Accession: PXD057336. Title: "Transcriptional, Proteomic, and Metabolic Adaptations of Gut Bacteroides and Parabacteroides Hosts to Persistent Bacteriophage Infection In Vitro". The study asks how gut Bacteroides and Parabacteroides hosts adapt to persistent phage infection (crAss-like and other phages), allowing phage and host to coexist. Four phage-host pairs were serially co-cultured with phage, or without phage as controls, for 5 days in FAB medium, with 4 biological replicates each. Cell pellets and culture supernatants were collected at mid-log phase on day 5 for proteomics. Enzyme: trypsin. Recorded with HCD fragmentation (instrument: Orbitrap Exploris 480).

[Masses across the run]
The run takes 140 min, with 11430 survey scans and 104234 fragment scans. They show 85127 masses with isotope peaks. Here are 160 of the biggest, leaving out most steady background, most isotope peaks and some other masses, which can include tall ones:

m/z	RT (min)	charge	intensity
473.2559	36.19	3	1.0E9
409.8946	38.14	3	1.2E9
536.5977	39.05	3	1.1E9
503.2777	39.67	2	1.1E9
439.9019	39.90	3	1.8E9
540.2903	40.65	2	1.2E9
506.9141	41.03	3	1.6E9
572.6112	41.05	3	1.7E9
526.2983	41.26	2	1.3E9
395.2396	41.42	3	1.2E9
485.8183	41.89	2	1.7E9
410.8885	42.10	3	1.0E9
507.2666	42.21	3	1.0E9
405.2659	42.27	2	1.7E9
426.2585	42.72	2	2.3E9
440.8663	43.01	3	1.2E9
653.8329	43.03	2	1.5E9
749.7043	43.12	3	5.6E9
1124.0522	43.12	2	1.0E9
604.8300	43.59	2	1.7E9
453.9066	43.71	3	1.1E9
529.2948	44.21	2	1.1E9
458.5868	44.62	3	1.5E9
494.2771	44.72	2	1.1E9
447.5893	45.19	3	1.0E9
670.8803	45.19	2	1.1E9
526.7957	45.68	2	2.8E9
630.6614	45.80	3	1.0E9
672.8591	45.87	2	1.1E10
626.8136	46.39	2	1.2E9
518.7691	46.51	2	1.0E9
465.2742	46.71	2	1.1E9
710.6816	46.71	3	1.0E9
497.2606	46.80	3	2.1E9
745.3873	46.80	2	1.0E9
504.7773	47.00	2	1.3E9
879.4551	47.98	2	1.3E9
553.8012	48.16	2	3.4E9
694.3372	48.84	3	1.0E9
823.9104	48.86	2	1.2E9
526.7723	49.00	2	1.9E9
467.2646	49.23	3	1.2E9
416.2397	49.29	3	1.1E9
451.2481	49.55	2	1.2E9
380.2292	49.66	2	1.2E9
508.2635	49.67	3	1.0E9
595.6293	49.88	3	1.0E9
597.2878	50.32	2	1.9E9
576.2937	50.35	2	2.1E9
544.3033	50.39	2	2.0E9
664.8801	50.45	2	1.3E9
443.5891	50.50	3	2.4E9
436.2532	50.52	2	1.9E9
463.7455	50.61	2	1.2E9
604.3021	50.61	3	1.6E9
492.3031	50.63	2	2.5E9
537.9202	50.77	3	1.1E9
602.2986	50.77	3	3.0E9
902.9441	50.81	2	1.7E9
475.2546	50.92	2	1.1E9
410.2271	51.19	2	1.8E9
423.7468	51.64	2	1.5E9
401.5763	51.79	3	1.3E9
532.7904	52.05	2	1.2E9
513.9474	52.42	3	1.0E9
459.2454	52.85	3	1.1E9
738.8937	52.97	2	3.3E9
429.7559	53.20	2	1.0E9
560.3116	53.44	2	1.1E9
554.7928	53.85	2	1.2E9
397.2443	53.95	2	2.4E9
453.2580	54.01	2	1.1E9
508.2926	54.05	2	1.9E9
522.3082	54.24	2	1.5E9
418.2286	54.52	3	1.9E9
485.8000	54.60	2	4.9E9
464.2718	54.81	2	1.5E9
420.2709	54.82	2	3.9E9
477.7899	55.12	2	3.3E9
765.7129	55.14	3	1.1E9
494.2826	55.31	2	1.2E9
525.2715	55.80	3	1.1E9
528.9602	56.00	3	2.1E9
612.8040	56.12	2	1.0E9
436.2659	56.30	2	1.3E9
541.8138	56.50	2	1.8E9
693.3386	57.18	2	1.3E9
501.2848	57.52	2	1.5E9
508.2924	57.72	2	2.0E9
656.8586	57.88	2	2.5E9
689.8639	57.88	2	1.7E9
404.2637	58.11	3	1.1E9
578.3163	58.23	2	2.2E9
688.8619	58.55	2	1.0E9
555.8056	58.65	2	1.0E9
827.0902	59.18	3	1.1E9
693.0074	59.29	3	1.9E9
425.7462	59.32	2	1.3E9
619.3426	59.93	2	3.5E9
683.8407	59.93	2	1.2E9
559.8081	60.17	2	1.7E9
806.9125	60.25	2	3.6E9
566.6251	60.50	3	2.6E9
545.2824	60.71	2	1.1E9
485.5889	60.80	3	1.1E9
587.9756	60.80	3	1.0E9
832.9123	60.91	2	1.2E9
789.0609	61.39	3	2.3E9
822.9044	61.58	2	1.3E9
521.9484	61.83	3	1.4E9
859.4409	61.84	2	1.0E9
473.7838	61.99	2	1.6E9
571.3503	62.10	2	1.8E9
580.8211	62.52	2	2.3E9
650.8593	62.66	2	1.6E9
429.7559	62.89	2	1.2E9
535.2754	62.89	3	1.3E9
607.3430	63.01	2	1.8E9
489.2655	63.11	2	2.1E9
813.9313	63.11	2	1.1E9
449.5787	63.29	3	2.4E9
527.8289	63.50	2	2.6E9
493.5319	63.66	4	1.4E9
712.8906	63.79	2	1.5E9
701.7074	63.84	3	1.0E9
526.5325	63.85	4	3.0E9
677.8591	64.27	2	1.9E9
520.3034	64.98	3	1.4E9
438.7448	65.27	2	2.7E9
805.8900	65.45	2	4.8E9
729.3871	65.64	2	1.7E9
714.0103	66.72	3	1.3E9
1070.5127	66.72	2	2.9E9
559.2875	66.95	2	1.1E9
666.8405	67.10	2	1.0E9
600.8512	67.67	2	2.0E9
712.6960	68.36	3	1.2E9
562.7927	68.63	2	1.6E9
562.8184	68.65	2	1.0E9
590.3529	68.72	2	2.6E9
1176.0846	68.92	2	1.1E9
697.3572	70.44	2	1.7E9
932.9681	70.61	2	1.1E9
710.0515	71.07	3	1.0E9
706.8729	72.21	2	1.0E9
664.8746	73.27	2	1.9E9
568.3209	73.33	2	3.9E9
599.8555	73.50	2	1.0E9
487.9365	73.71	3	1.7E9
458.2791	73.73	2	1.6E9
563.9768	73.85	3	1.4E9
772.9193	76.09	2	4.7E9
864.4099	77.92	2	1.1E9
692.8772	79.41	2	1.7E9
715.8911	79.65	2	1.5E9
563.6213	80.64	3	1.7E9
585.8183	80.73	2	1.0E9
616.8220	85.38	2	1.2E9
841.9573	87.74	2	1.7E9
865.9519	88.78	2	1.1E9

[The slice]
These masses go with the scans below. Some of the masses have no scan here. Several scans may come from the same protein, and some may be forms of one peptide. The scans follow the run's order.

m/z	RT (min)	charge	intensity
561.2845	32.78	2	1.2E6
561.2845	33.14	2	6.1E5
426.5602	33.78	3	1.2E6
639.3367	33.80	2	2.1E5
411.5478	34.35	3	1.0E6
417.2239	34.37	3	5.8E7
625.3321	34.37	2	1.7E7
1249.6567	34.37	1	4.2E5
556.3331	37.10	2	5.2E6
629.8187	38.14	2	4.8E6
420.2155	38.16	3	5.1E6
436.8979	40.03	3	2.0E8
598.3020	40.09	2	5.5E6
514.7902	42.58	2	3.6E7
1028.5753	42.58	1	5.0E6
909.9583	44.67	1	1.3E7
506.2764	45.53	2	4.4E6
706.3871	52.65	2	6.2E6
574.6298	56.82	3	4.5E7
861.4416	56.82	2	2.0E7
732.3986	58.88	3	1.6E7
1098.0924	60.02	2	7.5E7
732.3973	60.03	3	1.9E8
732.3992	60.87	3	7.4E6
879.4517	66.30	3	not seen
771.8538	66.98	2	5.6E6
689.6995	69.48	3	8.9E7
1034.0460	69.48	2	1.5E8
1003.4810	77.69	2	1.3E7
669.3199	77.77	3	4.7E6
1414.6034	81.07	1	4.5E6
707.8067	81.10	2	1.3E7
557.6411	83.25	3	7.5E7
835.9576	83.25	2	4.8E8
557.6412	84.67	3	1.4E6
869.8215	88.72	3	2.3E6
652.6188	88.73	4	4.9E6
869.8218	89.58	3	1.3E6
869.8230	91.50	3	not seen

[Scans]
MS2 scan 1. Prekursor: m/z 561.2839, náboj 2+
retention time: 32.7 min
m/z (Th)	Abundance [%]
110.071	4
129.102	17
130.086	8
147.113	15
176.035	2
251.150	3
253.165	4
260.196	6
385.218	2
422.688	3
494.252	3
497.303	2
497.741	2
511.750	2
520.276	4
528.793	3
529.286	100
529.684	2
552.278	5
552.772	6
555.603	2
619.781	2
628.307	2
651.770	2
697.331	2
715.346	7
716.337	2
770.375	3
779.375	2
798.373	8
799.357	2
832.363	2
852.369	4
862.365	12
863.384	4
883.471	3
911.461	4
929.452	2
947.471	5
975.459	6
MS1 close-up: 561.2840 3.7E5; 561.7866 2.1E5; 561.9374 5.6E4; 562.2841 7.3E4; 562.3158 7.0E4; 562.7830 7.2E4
First choice: LRDENSM(+15.99)LK
Confidence in the match: almost certain
Peak annotations: y1-H2O+ 129.10, y1-NH3+ 130.09, y1+ 147.11, b2-NH3+ 253.17, y2+ 260.20, b3+ 385.22, b7-H2O++ 422.69, parent-CH4SO++ 529.29, parent-H2O++ 552.28, parent-NH3++ 552.77, b5+ 628.31, b6-H2O+ 697.33, b6+ 715.35, b7-CH4SO+ 798.37, y7+ 852.37, b7+ 862.37, b8-CH4SO+ 911.46, b8+ 975.46

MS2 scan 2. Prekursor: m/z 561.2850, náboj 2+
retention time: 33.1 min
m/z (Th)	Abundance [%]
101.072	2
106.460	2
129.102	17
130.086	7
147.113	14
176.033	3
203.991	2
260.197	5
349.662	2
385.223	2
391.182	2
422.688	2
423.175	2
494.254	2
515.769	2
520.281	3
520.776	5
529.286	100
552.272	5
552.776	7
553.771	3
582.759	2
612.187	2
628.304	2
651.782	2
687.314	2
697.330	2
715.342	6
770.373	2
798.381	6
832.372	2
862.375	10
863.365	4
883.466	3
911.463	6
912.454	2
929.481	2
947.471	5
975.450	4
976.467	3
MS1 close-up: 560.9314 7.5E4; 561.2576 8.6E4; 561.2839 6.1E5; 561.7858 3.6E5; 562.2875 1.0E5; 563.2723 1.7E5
Same precursor as scan 1 and at about the same time. The peaks in common include that scan's b3+, b5+, b6+, b7+, b8+, y1+ and y2+.
First choice: LRDENSM(+15.99)LK
Confidence in the match: almost certain
Peak annotations: y1-H2O+ 129.10, y1-NH3+ 130.09, y1+ 147.11, y2+ 260.20, b6-NH3++ 349.66, b3+ 385.22, b7-H2O++ 422.69, b7-NH3++ 423.18, parent-CH4SO++ 529.29, parent-H2O++ 552.27, parent-NH3++ 552.78, b5+ 628.30, b6-H2O+ 697.33, b6+ 715.34, b7-CH4SO+ 798.38, b7+ 862.38, b8-CH4SO+ 911.46, b8+ 975.45

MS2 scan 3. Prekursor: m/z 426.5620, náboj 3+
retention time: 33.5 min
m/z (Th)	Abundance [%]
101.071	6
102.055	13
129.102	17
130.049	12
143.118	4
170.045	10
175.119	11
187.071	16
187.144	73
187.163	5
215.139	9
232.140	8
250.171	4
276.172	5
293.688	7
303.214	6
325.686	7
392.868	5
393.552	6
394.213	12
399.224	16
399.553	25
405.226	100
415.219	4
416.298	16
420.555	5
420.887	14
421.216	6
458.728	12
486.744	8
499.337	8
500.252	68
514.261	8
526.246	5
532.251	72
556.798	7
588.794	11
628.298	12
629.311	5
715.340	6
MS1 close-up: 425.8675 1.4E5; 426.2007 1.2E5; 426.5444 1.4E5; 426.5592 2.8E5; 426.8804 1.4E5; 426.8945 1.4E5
Against scan 2, this peptide measures about 156.11 Da heavier. Shared peaks include scan 2's b5+ and b6+. Shifted by that mass: scan 2's y1+ to 303.21 (y2+ here), y2+ to 416.30 (y3+ here).
First choice: LRDENSM(+15.99)LKR
Confidence in the match: highly likely
Peak annotations: immonium E 102.06, y1+ 175.12, y5-CH4SO++ 293.69, y2+ 303.21, y5++ 325.69, parent-CH4SO+++ 405.23, y3+ 416.30, parent-H2O+++ 420.56, parent-NH3+++ 420.89, y4-CH4SO+ 499.34, b4+ 514.26, b5+ 628.30, b6+ 715.34

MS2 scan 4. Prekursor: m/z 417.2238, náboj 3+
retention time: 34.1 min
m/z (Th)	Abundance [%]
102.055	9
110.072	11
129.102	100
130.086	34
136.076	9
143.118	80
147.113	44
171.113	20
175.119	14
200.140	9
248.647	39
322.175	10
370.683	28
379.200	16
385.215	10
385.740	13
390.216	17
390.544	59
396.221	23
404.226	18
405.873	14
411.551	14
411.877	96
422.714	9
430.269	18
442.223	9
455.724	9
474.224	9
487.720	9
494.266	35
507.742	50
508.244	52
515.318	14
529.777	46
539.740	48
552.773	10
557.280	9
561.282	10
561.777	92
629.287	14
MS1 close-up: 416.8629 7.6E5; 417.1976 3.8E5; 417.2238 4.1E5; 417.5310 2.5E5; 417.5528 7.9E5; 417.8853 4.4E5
First choice: KLRDENSM(+15.99)LK
Confidence in the match: highly likely
Peak annotations: immonium E 102.06, y1-H2O+ 129.10, y1-NH3+ 130.09, y1+ 147.11, b4-NH3++ 248.65, parent-NH3+++ 411.55, y4-CH4SO+ 430.27, y4+ 494.27, y9-NH3++ 552.77, y9++ 561.28

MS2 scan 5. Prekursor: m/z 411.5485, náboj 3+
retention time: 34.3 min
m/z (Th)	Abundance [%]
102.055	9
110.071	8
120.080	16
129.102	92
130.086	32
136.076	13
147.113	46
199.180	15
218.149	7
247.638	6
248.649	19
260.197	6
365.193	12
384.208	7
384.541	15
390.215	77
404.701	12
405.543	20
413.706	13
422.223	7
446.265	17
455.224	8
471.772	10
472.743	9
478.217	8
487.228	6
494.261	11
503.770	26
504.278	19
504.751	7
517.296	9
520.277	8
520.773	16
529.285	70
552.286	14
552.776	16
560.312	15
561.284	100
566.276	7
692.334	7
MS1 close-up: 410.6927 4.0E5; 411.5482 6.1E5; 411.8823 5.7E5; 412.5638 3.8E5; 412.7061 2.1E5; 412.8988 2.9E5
First choice: no confident match

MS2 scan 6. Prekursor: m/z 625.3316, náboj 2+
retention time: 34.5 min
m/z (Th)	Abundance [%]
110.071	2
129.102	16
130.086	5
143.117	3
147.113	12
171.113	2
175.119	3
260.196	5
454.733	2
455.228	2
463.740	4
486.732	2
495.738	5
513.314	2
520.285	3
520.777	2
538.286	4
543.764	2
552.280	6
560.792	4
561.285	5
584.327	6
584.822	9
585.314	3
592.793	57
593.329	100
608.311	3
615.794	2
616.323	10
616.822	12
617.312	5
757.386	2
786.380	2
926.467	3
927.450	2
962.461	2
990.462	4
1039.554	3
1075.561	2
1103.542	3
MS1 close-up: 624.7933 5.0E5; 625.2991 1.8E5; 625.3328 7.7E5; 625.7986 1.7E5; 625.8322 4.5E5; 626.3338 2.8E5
Against scan 2, this peptide measures about 128.09 Da heavier. Shared peaks include that scan's y1+ and y2+. Moved by the same mass: that scan's b3+ to 513.31 (b4+ here), b7+ to 990.46 (b8+ here), b8+ to 1103.54 (b9+ here).
First choice: KLRDENSM(+15.99)LK
Confidence in the match: almost certain
Peak annotations: y1-H2O+ 129.10, y1-NH3+ 130.09, y1+ 147.11, y2+ 260.20, b8-H2O++ 486.73, b8++ 495.74, b4+ 513.31, b9-NH3++ 543.76, b9++ 552.28, y9++ 561.29, parent-CH4SO++ 593.33, y5+ 608.31, parent-H2O++ 616.32, parent-NH3++ 616.82, b8-CH4SO+ 926.47, b8+ 990.46, b9-CH4SO+ 1039.55, a9+ 1075.56, b9+ 1103.54

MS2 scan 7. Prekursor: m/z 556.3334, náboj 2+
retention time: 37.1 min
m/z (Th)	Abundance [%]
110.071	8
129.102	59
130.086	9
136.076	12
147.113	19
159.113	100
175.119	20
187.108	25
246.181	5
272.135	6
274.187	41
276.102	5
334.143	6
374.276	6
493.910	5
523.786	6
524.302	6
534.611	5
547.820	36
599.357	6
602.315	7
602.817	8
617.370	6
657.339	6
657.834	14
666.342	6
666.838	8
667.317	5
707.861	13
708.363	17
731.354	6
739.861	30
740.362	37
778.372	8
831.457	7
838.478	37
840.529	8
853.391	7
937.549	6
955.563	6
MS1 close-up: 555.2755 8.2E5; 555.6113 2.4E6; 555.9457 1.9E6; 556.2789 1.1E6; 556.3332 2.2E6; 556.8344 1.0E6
First choice: RDLKPVEVR
Confidence in the match: almost certain
Peak annotations: y1+ 175.12, b2+ 272.14, y2+ 274.19, parent-NH3++ 547.82, y5+ 599.36, b7+ 838.48, y7+ 840.53, b8+ 937.55, y8+ 955.56

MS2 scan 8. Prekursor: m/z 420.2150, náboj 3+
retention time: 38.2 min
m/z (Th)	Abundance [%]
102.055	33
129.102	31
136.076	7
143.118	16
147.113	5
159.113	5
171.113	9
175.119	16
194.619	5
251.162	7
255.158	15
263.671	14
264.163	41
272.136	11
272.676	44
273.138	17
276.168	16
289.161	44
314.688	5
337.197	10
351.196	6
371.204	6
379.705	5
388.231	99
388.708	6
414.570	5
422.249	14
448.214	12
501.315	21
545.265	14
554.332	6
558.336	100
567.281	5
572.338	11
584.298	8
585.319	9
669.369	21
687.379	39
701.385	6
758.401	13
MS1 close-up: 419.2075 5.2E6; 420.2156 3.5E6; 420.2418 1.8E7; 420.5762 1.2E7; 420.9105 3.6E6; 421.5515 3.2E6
First choice: KVEIDEPGDTR
Confidence in the match: highly likely
Peak annotations: immonium E 102.06, y1+ 175.12, y5++ 273.14, y2+ 276.17, y4+ 448.21, y5+ 545.27, b5+ 585.32
Likely also present: KKESVEGLVNR, charge 3, m/z 420.24; its peaks: y2+ 289.16, y3+ 388.23, y4+ 501.32, y5+ 558.34, b5+ 572.34, y6+ 687.38, b6+ 701.39, b7+ 758.40

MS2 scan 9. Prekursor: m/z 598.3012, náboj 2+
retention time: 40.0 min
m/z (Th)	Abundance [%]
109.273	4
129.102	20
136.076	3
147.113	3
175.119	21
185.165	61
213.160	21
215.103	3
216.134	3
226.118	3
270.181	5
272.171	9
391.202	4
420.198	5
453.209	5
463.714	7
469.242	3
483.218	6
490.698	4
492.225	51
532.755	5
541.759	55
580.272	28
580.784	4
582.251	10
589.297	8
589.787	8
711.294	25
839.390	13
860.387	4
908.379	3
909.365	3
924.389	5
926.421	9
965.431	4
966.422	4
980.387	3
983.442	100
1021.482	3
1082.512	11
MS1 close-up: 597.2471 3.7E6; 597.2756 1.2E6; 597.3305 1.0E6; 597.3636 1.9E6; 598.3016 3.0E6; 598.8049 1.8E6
First choice: IVGSKEEYDR
Confidence in the match: almost certain
Peak annotations: immonium Y 136.08, y1+ 175.12, a2+ 185.17, b2+ 213.16, internal-SK 216.13, b3+ 270.18, y6++ 420.20, y3+ 453.21, y7++ 463.71, y8-H2O++ 483.22, y8++ 492.23, y9-H2O++ 532.76, y9++ 541.76, y4+ 582.25, parent-H2O++ 589.30, parent-NH3++ 589.79, y5+ 711.29, y6+ 839.39, y7+ 926.42, y8-H2O+ 965.43, y8-NH3+ 966.42, y8+ 983.44, b9+ 1021.48, y9+ 1082.51

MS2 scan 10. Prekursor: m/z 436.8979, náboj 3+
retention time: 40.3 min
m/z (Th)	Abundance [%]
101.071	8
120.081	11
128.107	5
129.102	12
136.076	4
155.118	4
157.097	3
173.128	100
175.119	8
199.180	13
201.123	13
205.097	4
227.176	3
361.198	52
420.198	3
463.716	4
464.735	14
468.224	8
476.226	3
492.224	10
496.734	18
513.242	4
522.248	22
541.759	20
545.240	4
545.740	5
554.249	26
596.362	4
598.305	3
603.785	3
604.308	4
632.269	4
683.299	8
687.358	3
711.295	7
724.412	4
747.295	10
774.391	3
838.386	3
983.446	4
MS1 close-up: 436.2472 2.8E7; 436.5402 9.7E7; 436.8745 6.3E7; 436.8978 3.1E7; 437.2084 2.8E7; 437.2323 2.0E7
First choice: IIVGSKEEYDR
Confidence in the match: about even
Close rivals: LIVGSKEEYDR, about even
These differ only by I and L, which have the same mass.
Peak annotations, taking the likeliest candidate: immonium Y 136.08, y1+ 175.12, a2+ 199.18, b2+ 227.18, y6++ 420.20, y7++ 463.72, y8++ 492.22, y9++ 541.76, y10++ 598.31, y5+ 711.30, y8+ 983.45

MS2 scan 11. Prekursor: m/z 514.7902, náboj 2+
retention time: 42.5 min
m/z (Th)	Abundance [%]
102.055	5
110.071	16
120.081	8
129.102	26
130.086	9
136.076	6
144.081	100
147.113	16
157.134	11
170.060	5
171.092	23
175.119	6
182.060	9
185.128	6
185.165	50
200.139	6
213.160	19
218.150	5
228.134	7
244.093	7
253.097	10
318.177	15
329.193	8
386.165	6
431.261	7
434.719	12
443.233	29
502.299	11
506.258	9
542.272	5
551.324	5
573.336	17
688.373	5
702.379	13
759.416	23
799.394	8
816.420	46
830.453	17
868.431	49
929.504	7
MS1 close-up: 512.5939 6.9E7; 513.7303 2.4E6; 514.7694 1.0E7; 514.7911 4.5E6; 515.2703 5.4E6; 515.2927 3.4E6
First choice: VLNEAAINGK
Confidence in the match: almost certain
Peak annotations: immonium E 102.06, y1-H2O+ 129.10, y1-NH3+ 130.09, y1+ 147.11, a2+ 185.17, b2+ 213.16, y3+ 318.18, internal-NEAA 386.17, y4+ 431.26, y5+ 502.30, y6+ 573.34, y7+ 702.38, y8-NH3+ 799.39, y8+ 816.42, y9+ 929.50

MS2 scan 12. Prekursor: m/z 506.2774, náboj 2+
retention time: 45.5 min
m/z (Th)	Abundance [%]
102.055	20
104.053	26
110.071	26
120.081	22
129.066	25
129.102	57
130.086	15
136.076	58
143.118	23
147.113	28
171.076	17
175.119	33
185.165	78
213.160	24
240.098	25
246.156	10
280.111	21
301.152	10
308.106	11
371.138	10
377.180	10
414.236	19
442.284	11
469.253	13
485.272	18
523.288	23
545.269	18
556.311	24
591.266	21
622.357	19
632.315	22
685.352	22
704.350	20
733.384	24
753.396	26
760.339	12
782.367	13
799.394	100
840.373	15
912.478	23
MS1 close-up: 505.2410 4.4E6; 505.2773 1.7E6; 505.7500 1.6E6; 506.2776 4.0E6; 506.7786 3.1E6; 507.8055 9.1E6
Compared with scan 11, the neutral mass is about 17.03 Da lighter. Shared peaks include that scan's b2+ and y1+. Moved by the same mass: that scan's y3+ to 301.15, y4+ to 414.24, y5+ to 485.27, y6+ to 556.31, y7+ to 685.35.
First choice: VLNEAAIN(-17.03)GK
Confidence in the match: more likely than not
Peak annotations: immonium E 102.06, y1-H2O+ 129.10, y1-NH3+ 130.09, y1+ 147.11, a2+ 185.17, b2+ 213.16, y3+ 301.15, y4+ 414.24, y5+ 485.27, y6+ 556.31, y7+ 685.35, y8-NH3+ 782.37, y8+ 799.39, y9+ 912.48

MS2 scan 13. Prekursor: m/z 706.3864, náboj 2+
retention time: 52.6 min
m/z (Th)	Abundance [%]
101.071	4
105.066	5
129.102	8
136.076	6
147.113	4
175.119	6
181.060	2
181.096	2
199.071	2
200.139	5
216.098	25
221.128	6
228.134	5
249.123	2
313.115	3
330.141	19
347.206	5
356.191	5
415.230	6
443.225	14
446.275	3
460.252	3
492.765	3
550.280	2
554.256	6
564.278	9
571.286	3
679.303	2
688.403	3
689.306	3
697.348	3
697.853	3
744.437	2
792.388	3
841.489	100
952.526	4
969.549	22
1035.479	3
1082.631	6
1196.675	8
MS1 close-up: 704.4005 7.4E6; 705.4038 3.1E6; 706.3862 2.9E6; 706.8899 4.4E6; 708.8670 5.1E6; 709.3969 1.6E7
First choice: SQNLQPGQIVTAR
Confidence in the match: almost certain
Peak annotations: immonium Q 101.07, y1+ 175.12, b2-NH3+ 199.07, internal-NL-CO 200.14, b2+ 216.10, internal-NL 228.13, b3-NH3+ 313.12, b3+ 330.14, y3+ 347.21, internal-QNL 356.19, a4+ 415.23, b4+ 443.23, y4+ 446.28, b5-NH3+ 554.26, b5+ 571.29, y7+ 744.44, y8+ 841.49, y9-NH3+ 952.53, y9+ 969.55, y10+ 1082.63, y11+ 1196.68

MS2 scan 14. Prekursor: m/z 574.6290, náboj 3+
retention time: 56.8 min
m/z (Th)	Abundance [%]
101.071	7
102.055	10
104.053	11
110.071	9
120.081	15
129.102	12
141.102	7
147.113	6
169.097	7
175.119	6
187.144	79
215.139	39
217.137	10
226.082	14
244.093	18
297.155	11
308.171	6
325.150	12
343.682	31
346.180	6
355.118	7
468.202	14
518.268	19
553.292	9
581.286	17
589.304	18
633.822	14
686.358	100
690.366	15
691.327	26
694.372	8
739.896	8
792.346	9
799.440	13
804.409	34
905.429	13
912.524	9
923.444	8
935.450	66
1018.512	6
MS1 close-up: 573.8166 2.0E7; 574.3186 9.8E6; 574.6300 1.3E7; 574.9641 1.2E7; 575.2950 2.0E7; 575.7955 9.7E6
First choice: ENVIC(+57.02)GHLIPAGTGQR
Confidence in the match: almost certain
Peak annotations: immonium Q 101.07, a1+ 102.06, immonium H 110.07, internal-PA-CO 141.10, internal-PA 169.10, y1+ 175.12, b2-H2O+ 226.08, b2+ 244.09, internal-GHL 308.17, b3-H2O+ 325.15, y7++ 343.68, internal-C(+57.02)GH 355.12, internal-IC(+57.02)GH 468.20, y5+ 518.27, y6+ 589.30, y12++ 633.82, y7+ 686.36, y13++ 690.37, y14++ 739.90, b7-H2O+ 792.35, y8+ 799.44, b8-H2O+ 905.43, y9+ 912.52, b8+ 923.44, b9-H2O+ 1018.51
Likely also present: TLMLDDATAAK, charge 2, m/z 575.29; its peaks: y1+ 147.11, b2+ 215.14, b3+ 346.18, y7+ 691.33, y8+ 804.41, y9+ 935.45

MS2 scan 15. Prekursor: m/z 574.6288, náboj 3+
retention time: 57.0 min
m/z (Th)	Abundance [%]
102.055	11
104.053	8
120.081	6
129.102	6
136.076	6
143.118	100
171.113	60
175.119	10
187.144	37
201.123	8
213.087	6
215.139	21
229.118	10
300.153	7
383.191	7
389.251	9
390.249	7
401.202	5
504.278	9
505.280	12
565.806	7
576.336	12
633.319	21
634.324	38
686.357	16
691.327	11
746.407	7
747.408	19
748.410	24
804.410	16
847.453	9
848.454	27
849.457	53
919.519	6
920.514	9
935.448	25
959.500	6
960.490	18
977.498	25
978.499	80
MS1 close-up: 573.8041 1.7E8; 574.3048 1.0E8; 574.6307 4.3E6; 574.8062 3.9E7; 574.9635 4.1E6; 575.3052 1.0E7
First choice: ENVIC(+57.02)GHLIPAGTGQR
Confidence in the match: about even
Peak annotations: a1+ 102.06, y1+ 175.12, y7+ 686.36
Likely also present: AVETLEDTLR, charge 2, m/z 573.80; its peaks: b2+ 171.11, b3+ 300.15, y3+ 389.25, b4+ 401.20, y4+ 504.28, y5+ 633.32, y6+ 746.41, y7+ 847.45

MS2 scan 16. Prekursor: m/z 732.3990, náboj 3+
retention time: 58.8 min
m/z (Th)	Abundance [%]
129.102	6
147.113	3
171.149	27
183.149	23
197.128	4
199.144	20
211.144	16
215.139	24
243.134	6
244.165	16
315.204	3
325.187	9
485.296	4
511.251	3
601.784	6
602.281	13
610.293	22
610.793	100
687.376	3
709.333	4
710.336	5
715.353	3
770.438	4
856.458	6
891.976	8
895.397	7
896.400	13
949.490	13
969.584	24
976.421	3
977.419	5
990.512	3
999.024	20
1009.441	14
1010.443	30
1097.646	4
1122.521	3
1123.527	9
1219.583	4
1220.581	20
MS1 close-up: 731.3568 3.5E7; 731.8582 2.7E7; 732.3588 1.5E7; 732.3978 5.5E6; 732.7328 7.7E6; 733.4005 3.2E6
First choice: VVVDAGDSQNLQPGQIVTARK
Confidence in the match: highly likely
Peak annotations: y1-H2O+ 129.10, y1+ 147.11, a2+ 171.15, b2+ 199.14, y9++ 485.30, y14++ 770.44, y16++ 856.46, y17++ 891.98, y18++ 949.49, y9+ 969.58, y19-NH3++ 990.51, y19++ 999.02, y10+ 1097.65
Likely also present: EIPLNGEYC(+57.02)AAPK, charge 2, m/z 731.36; its peaks: b2+ 243.13, y2+ 244.17, y3+ 315.20, y6+ 709.33, y8+ 895.40, y9+ 1009.44, y10+ 1122.52, y11+ 1219.58

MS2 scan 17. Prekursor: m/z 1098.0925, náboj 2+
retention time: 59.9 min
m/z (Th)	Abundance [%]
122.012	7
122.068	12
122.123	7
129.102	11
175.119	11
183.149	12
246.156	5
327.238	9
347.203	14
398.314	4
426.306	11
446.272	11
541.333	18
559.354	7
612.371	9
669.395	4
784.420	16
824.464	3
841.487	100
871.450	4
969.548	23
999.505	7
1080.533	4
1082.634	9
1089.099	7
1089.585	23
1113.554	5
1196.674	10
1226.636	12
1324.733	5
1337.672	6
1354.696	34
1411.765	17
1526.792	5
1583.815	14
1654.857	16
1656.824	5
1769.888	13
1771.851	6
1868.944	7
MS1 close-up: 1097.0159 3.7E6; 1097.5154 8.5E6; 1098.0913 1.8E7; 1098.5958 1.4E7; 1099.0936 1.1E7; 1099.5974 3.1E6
Against scan 13, this peptide measures about 783.41 Da heavier. Shared peaks include that scan's y1+, y3+, y4+, y8+, y9+, y10+ and y11+. Moved by the same mass: scan 13's b2+ to 999.51 (b10+ here), b3+ to 1113.55 (b11+ here), b4+ to 1226.64 (b12+ here), b5+ to 1354.70 (b13+ here).
First choice: KVVVDAGDSQNLQPGQIVTAR
Confidence in the match: almost certain
Peak annotations: y1+ 175.12, y2+ 246.16, b3+ 327.24, y3+ 347.20, a4+ 398.31, b4+ 426.31, y4+ 446.27, b5+ 541.33, y5+ 559.35, b6+ 612.37, b7+ 669.40, b8+ 784.42, y8-NH3+ 824.46, y8+ 841.49, b9+ 871.45, y9+ 969.55, b10+ 999.51, y10+ 1082.63, parent-NH3++ 1089.59, b11+ 1113.55, y11+ 1196.67, b12+ 1226.64, y12+ 1324.73, b13-NH3+ 1337.67, b13+ 1354.70, y13+ 1411.77, y14+ 1526.79, y15+ 1583.82, y16+ 1654.86, y17+ 1769.89, y18+ 1868.94

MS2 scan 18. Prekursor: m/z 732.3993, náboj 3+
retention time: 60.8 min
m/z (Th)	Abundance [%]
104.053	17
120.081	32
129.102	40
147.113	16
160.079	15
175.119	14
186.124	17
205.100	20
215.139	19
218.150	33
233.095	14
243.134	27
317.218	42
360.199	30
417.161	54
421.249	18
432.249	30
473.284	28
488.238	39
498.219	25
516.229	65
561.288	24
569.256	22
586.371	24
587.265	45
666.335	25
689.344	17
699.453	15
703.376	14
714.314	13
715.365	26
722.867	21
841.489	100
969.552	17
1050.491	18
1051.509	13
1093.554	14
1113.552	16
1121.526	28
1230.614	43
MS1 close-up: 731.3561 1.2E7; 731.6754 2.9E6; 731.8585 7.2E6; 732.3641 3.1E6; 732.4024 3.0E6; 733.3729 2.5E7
Same neutral mass as scan 17, in a different charge state. Shared peaks include scan 17's b11+, y1+, y8+ and y9+.
First choice: KVVVDAGDSQNLQPGQIVTAR
Confidence in the match: about even
Peak annotations: y1+ 175.12, y8++ 421.25, y8+ 841.49, y9+ 969.55, b11+ 1113.55

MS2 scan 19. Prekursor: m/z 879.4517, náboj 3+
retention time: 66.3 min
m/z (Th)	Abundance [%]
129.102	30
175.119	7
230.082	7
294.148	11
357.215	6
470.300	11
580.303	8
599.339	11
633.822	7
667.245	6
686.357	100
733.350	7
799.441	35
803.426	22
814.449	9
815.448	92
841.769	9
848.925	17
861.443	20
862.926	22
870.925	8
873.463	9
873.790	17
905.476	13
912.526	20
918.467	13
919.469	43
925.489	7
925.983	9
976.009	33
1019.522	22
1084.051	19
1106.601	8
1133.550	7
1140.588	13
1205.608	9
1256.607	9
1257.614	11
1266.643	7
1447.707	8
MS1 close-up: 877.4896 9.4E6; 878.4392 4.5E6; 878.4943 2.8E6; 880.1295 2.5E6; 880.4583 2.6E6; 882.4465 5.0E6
Relative to scan 14, the neutral mass is about 914.47 Da heavier. Shared peaks include scan 14's y1+, y7+, y8+, y9+ and y12++.
First choice: IDKLEGMKENVIC(+57.02)GHLIPAGTGQR
Confidence in the match: highly likely
Peak annotations: y1+ 175.12, b3+ 357.22, b4+ 470.30, b5+ 599.34, y12++ 633.82, y7+ 686.36, y8+ 799.44, y22+++ 803.43, y23+++ 841.77, y16++ 861.44, b15++ 862.93, parent-H2O+++ 873.46, parent-NH3+++ 873.79, y9+ 912.53, b16++ 919.47, y17++ 925.49, y17++ isotope 925.98, b17++ 976.01, y19++ 1019.52, y20++ 1084.05, y11+ 1106.60, y21++ 1140.59, y12+ 1266.64

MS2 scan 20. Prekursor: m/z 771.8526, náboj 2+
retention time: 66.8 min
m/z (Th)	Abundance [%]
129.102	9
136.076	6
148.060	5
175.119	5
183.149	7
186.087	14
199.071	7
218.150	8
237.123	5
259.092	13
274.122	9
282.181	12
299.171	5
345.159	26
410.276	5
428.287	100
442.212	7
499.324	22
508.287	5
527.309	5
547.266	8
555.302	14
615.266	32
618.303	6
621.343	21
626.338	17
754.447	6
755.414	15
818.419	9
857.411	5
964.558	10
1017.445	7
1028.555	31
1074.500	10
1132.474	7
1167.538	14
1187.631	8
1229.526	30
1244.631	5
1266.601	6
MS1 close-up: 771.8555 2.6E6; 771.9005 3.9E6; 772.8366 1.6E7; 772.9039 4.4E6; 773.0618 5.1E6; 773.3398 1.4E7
First choice: KTVLDYNSMDVEE
Confidence in the match: highly likely
Peak annotations: immonium Y 136.08, y1+ 148.06, y2-H2O+ 259.09, b10+ 1167.54, b11+ 1266.60
Likely also present: ANLSEPISLAPM(+15.99)QR, charge 2, m/z 771.90; its peaks: y1+ 175.12, b2+ 186.09, b3+ 299.17, y4+ 547.27, y5+ 618.30, y7+ 818.42, y9+ 1028.56, y11+ 1244.63

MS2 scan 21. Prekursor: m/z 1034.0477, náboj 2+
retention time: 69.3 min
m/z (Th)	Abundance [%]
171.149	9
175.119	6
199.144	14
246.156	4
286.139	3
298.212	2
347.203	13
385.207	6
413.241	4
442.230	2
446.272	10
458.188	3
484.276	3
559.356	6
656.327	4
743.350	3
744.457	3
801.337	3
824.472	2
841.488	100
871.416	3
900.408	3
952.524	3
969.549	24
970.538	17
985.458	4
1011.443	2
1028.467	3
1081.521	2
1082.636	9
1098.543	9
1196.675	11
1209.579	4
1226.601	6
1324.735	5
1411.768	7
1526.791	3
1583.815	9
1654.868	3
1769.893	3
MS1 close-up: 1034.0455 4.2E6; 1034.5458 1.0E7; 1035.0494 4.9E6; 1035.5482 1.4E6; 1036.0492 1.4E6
Relative to scan 17, this peptide measures about 128.09 Da lighter. Recurring here: scan 17's y9+, y10+, y11+, y12+, y13+, y14+, y15+ and y17+. Shifted by that mass: that scan's b3+ to 199.14 (b2+ here), b4+ to 298.21 (b3+ here), b5+ to 413.24 (b4+ here), b6+ to 484.28 (b5+ here), b8+ to 656.33 (b7+ here).
First choice: VVVDAGDSQNLQPGQIVTAR
Confidence in the match: almost certain
Peak annotations: a2+ 171.15, y1+ 175.12, b2+ 199.14, y2+ 246.16, internal-VDA 286.14, b3+ 298.21, y3+ 347.20, internal-VVDA 385.21, b4+ 413.24, y4+ 446.27, b5+ 484.28, y5+ 559.36, b7+ 656.33, b8+ 743.35, y8+ 841.49, b9+ 871.42, y9-NH3+ 952.52, y9+ 969.55, b10+ 985.46, b11-NH3+ 1081.52, y10+ 1082.64, b11+ 1098.54, y11+ 1196.68, b12-NH3+ 1209.58, b12+ 1226.60, y12+ 1324.74, y13+ 1411.77, y14+ 1526.79, y15+ 1583.82, y17+ 1769.89

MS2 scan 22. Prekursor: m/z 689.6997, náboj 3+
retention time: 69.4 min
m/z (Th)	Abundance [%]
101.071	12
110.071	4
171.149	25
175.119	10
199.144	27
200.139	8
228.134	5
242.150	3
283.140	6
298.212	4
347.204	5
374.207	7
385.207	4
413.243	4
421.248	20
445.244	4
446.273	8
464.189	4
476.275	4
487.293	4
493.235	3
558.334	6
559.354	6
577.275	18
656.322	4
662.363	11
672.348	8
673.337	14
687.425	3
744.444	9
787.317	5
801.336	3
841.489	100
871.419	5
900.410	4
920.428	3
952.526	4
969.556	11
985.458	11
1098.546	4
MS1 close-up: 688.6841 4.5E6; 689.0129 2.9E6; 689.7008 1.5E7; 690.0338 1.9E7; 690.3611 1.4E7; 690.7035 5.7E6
The same neutral mass as scan 21, in a different charge state and at about the same time. Recurring here: scan 21's b10+, b11+, y1+, y3+, y4+, y5+, y8+ and y9+.
First choice: VVVDAGDSQNLQPGQIVTAR
Confidence in the match: almost certain
Peak annotations: immonium Q 101.07, a2+ 171.15, y1+ 175.12, b2+ 199.14, internal-NL-CO 200.14, internal-NL 228.13, internal-LQ 242.15, internal-QPG 283.14, b3+ 298.21, y3+ 347.20, internal-VVDA 385.21, b4+ 413.24, y8++ 421.25, y4+ 446.27, y9-H2O++ 476.28, y5+ 559.35, b7+ 656.32, y6+ 687.43, y7+ 744.44, y8+ 841.49, b9+ 871.42, y9-NH3+ 952.53, y9+ 969.56, b10+ 985.46, b11+ 1098.55

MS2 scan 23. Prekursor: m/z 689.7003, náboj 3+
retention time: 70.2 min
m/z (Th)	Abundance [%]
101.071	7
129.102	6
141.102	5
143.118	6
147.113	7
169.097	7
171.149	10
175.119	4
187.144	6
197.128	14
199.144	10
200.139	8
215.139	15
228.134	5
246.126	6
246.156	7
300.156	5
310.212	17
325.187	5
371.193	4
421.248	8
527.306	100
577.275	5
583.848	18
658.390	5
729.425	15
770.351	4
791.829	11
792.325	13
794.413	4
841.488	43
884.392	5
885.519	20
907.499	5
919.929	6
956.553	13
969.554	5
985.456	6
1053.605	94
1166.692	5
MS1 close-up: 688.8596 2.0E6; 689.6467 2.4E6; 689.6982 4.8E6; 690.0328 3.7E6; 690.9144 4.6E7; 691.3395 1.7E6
The same neutral mass as scan 21, at another charge. Recurring here: scan 21's b2+, b10+, y1+, y2+, y8+ and y9+.
First choice: VVVDAGDSQNLQPGQIVTAR
Confidence in the match: highly likely
Peak annotations: immonium Q 101.07, a2+ 171.15, y1+ 175.12, b2+ 199.14, y2+ 246.16, y8++ 421.25, y8+ 841.49, y9+ 969.55, b10+ 985.46

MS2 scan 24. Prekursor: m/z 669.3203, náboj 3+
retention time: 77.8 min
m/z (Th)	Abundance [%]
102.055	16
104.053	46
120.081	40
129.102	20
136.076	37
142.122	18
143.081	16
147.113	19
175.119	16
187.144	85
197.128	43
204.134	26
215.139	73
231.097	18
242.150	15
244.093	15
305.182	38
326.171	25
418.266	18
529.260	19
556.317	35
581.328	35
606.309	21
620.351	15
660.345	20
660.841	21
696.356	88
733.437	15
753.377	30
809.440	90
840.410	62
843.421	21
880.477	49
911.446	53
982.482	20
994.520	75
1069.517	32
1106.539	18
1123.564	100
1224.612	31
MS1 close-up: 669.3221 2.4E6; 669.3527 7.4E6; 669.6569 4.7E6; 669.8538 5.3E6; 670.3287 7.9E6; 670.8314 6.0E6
First choice: AALQTSSFMSAASFQETTK
Confidence in the match: highly likely
Peak annotations: immonium E 102.06, immonium M 104.05, immonium F 120.08, y1-H2O+ 129.10, b2+ 143.08, y1+ 147.11, y5+ 606.31, y6+ 753.38, y7+ 840.41, y8+ 911.45, y9+ 982.48, y10+ 1069.52
Likely also present: LTENAIDYLTGK, charge 2, m/z 669.35; its peaks: y2+ 204.13, b2+ 215.14, y3+ 305.18, y4+ 418.27, b5+ 529.26, y5+ 581.33, y6+ 696.36, y7+ 809.44, y8+ 880.48, y9+ 994.52, y10+ 1123.56, y11+ 1224.61

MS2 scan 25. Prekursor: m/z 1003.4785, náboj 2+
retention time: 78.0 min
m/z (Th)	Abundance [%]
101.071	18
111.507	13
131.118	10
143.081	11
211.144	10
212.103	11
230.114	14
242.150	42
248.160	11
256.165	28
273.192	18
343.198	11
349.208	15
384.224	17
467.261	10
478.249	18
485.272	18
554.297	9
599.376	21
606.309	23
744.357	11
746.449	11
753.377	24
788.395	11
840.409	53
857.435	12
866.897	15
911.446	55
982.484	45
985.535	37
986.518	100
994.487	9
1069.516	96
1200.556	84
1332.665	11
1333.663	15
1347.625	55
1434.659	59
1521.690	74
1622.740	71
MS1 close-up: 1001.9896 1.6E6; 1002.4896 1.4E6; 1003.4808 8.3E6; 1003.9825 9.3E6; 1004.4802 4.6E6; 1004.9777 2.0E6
Same neutral mass as scan 24, in a different charge state and at about the same time. Shared peaks include that scan's b2+, y5+, y6+, y7+, y8+, y9+ and y10+.
First choice: AALQTSSFMSAASFQETTK
Confidence in the match: almost certain
Peak annotations: immonium Q 101.07, b2+ 143.08, internal-QT-H2O 212.10, internal-QT 230.11, internal-LQ 242.15, y2+ 248.16, b3+ 256.17, internal-LQT 343.20, y3+ 349.21, b4+ 384.22, b5-H2O+ 467.26, y4+ 478.25, b5+ 485.27, b6-H2O+ 554.30, y5+ 606.31, y6+ 753.38, b8-H2O+ 788.40, y7+ 840.41, y16-H2O++ 866.90, y8+ 911.45, y9+ 982.48, y10+ 1069.52, y11+ 1200.56, y12+ 1347.63, y13+ 1434.66, y14+ 1521.69, y15+ 1622.74

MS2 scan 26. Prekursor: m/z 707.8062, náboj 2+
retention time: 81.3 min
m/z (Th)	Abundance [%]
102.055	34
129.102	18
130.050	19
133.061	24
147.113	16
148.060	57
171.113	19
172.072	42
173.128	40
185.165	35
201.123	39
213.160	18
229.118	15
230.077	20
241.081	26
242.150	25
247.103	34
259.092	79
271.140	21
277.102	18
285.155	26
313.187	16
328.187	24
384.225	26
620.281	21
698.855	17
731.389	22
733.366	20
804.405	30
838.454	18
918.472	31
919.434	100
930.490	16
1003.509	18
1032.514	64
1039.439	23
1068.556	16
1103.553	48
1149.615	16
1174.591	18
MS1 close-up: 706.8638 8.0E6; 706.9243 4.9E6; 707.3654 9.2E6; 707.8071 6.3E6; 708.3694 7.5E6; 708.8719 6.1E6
First choice: TVLDYNSMDVEE
Confidence in the match: highly likely
Peak annotations: immonium E 102.06, y1-H2O+ 130.05, y1+ 148.06, a2+ 173.13, b2+ 201.12, y2-H2O+ 259.09, y2+ 277.10, internal-VLD 328.19, b9+ 1039.44
Likely also present: LGAAAIDAIMEGQR, charge 2, m/z 708.37; its peaks: b2+ 171.11, b3+ 242.15, b4+ 313.19, b5+ 384.23, y5+ 620.28, y6+ 733.37, y7+ 804.41, y8+ 919.43, y9+ 1032.51, y10+ 1103.55, y11+ 1174.59

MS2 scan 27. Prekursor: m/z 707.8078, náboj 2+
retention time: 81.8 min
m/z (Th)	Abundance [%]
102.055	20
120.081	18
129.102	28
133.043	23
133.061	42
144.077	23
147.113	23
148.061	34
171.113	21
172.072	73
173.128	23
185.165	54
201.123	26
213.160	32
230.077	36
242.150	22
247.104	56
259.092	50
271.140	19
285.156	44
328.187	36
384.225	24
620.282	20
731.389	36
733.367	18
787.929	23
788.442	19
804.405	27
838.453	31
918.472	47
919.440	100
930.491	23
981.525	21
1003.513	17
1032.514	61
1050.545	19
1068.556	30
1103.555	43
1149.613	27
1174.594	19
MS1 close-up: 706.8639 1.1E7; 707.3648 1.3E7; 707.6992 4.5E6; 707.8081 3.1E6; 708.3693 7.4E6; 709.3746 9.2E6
First choice: TVLDYNSMDVEE
Confidence in the match: about even
Peak annotations: immonium E 102.06, y1+ 148.06, a2+ 173.13, b2+ 201.12, y2-H2O+ 259.09
Likely also present: LGAAAIDAIMEGQR, charge 2, m/z 708.37; its peaks: b2+ 171.11, b3+ 242.15, b5+ 384.23, y5+ 620.28, y6+ 733.37, y7+ 804.41, y9+ 1032.51, y10+ 1103.56, y11+ 1174.59

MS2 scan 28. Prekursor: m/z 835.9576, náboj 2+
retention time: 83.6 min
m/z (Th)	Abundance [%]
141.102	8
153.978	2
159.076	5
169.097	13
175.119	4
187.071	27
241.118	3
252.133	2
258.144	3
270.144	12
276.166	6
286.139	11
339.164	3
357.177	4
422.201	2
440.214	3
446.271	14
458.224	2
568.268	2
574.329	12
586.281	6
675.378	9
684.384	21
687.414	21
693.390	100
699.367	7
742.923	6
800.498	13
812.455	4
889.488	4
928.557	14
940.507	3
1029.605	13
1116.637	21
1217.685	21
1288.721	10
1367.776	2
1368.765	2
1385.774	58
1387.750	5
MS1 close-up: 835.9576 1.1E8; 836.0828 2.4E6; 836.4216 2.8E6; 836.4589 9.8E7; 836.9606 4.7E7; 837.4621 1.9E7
First choice: DAVPATSTQILQGITR
Confidence in the match: almost certain
Peak annotations: internal-PA-CO 141.10, a2+ 159.08, internal-PA 169.10, y1+ 175.12, b2+ 187.07, internal-PAT-H2O 252.13, a3+ 258.14, internal-PAT 270.14, y2+ 276.17, b3+ 286.14, internal-PATS 357.18, y4+ 446.27, internal-PATST 458.22, y5+ 574.33, internal-PATSTQ 586.28, y13-H2O++ 684.38, y6+ 687.41, y13++ 693.39, y14++ 742.92, y7+ 800.50, y8+ 928.56, y9+ 1029.61, y10+ 1116.64, y11+ 1217.69, y12+ 1288.72, y13+ 1385.77

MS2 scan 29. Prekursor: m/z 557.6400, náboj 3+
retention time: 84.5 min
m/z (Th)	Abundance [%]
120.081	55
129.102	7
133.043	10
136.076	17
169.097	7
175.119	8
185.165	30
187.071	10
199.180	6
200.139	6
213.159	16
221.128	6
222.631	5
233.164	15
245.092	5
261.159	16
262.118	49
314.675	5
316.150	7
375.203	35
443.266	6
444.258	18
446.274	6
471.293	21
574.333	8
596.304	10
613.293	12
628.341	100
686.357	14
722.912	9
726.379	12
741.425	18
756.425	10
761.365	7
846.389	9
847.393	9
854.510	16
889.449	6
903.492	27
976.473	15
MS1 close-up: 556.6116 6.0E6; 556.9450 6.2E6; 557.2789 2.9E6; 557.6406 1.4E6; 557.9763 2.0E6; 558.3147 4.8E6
Same neutral mass as scan 28, in a different charge state. Shared peaks include that scan's b2+, y1+, y4+ and y5+.
First choice: DAVPATSTQILQGITR
Confidence in the match: highly likely
Peak annotations: y1+ 175.12, b2+ 187.07, y4+ 446.27, y5+ 574.33

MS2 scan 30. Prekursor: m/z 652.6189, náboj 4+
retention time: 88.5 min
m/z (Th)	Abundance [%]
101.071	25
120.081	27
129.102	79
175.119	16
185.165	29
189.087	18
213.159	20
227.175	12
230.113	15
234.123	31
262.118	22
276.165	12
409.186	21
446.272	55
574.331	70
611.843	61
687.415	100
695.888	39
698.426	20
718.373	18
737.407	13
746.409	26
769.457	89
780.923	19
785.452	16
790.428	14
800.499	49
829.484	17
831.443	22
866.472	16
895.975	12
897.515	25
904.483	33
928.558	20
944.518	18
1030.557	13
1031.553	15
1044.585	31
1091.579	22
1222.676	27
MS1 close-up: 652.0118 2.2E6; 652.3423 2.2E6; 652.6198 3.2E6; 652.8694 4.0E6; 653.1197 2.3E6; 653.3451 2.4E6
Compared with scan 28, the neutral mass is about 936.55 Da heavier. The peaks in common include scan 28's y1+, y2+, y4+, y5+, y6+, y7+ and y8+. Moved by the same mass: that scan's b3+ to 1222.68 (b11+ here).
First choice: DLKPVEVRDAVPATSTQILQGITR
Confidence in the match: highly likely
Peak annotations: immonium Q 101.07, y1+ 175.12, internal-TS 189.09, internal-IL 227.18, internal-TQ 230.11, y2+ 276.17, y4+ 446.27, y5+ 574.33, b11++ 611.84, y6+ 687.42, b13++ 695.89, b14-H2O++ 737.41, b14++ 746.41, b15-H2O++ 780.92, y7+ 800.50, b16-H2O++ 831.44, b17-NH3++ 895.98, b17++ 904.48, y8+ 928.56, b11+ 1222.68

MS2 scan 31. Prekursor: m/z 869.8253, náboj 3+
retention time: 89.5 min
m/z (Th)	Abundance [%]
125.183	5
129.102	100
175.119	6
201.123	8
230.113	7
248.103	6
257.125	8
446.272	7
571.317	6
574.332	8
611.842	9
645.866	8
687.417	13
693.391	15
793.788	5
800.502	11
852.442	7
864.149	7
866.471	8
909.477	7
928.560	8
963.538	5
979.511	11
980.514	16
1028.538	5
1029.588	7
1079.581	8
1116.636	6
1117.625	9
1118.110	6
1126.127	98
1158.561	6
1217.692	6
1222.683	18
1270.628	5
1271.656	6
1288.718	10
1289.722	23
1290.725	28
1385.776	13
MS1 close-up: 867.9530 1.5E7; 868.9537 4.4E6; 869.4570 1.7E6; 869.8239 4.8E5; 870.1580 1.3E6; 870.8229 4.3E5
The same neutral mass as scan 30, at another charge. Recurring here: that scan's b11+, b11++, y1+, y4+, y5+, y6+, y7+ and y8+.
First choice: DLKPVEVRDAVPATSTQILQGITR
Confidence in the match: highly likely
Peak annotations: y1+ 175.12, a2+ 201.12, internal-TQ 230.11, y4+ 446.27, y5+ 574.33, b11++ 611.84, y6+ 687.42, y13++ 693.39, y22+++ 793.79, y7+ 800.50, parent-NH3+++ 864.15, y8+ 928.56, y18++ 963.54, y10+ 1116.64, y21-NH3++ 1117.63, y21++ 1126.13, y11+ 1217.69, b11+ 1222.68, y12+ 1288.72, y13+ 1385.78

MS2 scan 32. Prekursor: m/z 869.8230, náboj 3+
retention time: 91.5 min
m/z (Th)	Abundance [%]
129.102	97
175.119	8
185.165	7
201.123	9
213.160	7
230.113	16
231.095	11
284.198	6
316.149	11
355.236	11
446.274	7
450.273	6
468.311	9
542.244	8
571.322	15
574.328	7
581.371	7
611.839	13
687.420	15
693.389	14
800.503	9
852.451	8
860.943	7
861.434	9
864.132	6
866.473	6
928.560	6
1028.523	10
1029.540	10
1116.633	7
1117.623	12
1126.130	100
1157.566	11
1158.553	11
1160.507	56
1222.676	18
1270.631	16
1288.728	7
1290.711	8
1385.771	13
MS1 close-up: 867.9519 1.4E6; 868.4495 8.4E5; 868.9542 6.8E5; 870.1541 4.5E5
The same neutral mass as scan 30, at another charge, but 3 min later. The peaks in common include scan 30's b11+, b11++, y1+, y4+, y5+, y6+, y7+ and y8+.
First choice: DLKPVEVRDAVPATSTQILQGITR
Confidence in the match: highly likely
Peak annotations: y1+ 175.12, a2+ 201.12, internal-TQ 230.11, internal-QIL 355.24, y4+ 446.27, y5+ 574.33, b11++ 611.84, y6+ 687.42, y13++ 693.39, y7+ 800.50, parent-NH3+++ 864.13, y8+ 928.56, y10+ 1116.63, y21-NH3++ 1117.62, y21++ 1126.13, b11+ 1222.68, y12+ 1288.73, y13+ 1385.77

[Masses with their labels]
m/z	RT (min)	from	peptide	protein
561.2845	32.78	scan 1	LRDENSM(+15.99)LK	rpoC
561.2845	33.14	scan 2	LRDENSM(+15.99)LK	rpoC
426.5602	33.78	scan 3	LRDENSM(+15.99)LKR	rpoC
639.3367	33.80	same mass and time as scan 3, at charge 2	LRDENSM(+15.99)LKR	rpoC
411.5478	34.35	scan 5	unassigned	-
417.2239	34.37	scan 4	KLRDENSM(+15.99)LK	rpoC
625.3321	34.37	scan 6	KLRDENSM(+15.99)LK	rpoC
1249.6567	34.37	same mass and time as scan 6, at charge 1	KLRDENSM(+15.99)LK	rpoC
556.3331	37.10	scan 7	RDLKPVEVR	rpoC
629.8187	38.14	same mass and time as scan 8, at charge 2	KVEIDEPGDTR	rpoC
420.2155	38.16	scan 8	KVEIDEPGDTR	rpoC
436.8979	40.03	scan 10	IIVGSKEEYDR (I or L uncertain)	rpoC
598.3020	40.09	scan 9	IVGSKEEYDR	rpoC
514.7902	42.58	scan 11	VLNEAAINGK	rpoC
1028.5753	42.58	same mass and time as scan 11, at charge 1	VLNEAAINGK	rpoC
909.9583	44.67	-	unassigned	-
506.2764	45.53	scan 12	VLNEAAIN(-17.03)GK (uncertain)	rpoC, if the peptide is right
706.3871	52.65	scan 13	SQNLQPGQIVTAR	rpoC
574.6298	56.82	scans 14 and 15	ENVIC(+57.02)GHLIPAGTGQR	rpoC
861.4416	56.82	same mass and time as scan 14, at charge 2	ENVIC(+57.02)GHLIPAGTGQR	rpoC
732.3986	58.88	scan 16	VVVDAGDSQNLQPGQIVTARK	rpoC
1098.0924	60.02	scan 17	KVVVDAGDSQNLQPGQIVTAR	rpoC
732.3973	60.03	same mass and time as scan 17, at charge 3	KVVVDAGDSQNLQPGQIVTAR	rpoC
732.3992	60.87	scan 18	KVVVDAGDSQNLQPGQIVTAR (uncertain)	rpoC, if the peptide is right
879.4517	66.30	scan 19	IDKLEGMKENVIC(+57.02)GHLIPAGTGQR	rpoC
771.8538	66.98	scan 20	KTVLDYNSMDVEE	rpoC
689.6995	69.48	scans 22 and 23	VVVDAGDSQNLQPGQIVTAR	rpoC
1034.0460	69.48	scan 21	VVVDAGDSQNLQPGQIVTAR	rpoC
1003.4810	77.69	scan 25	AALQTSSFMSAASFQETTK	rpoC
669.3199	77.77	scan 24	AALQTSSFMSAASFQETTK	rpoC
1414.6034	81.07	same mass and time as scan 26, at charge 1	TVLDYNSMDVEE	rpoC
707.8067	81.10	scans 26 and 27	TVLDYNSMDVEE	rpoC
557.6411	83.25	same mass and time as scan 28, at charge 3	DAVPATSTQILQGITR	rpoC
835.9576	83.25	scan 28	DAVPATSTQILQGITR	rpoC
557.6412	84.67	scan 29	DAVPATSTQILQGITR	rpoC
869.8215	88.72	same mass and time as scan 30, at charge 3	DLKPVEVRDAVPATSTQILQGITR	rpoC
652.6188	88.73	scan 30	DLKPVEVRDAVPATSTQILQGITR	rpoC
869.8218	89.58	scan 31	DLKPVEVRDAVPATSTQILQGITR	rpoC
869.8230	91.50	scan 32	DLKPVEVRDAVPATSTQILQGITR	rpoC

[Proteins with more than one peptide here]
- Scans 1, 2, 3, 4, 6, 7, 8, 9, 10, 11, 13, 14, 16, 17, 19, 20, 21, 22, 23, 24, 25, 26, 28, 29, 30, 31 and 32: 19 peptides of DNA-directed RNA polymerase subunit beta' (rpoC, A0A412Y7M5, Bacteroides intestinalis). These scans cover residues 1255-1265, 1288-1397, 1402-1412 and 1418-1430 of its 1430 residues. Scans 12, 15, 18 and 27 may belong here too.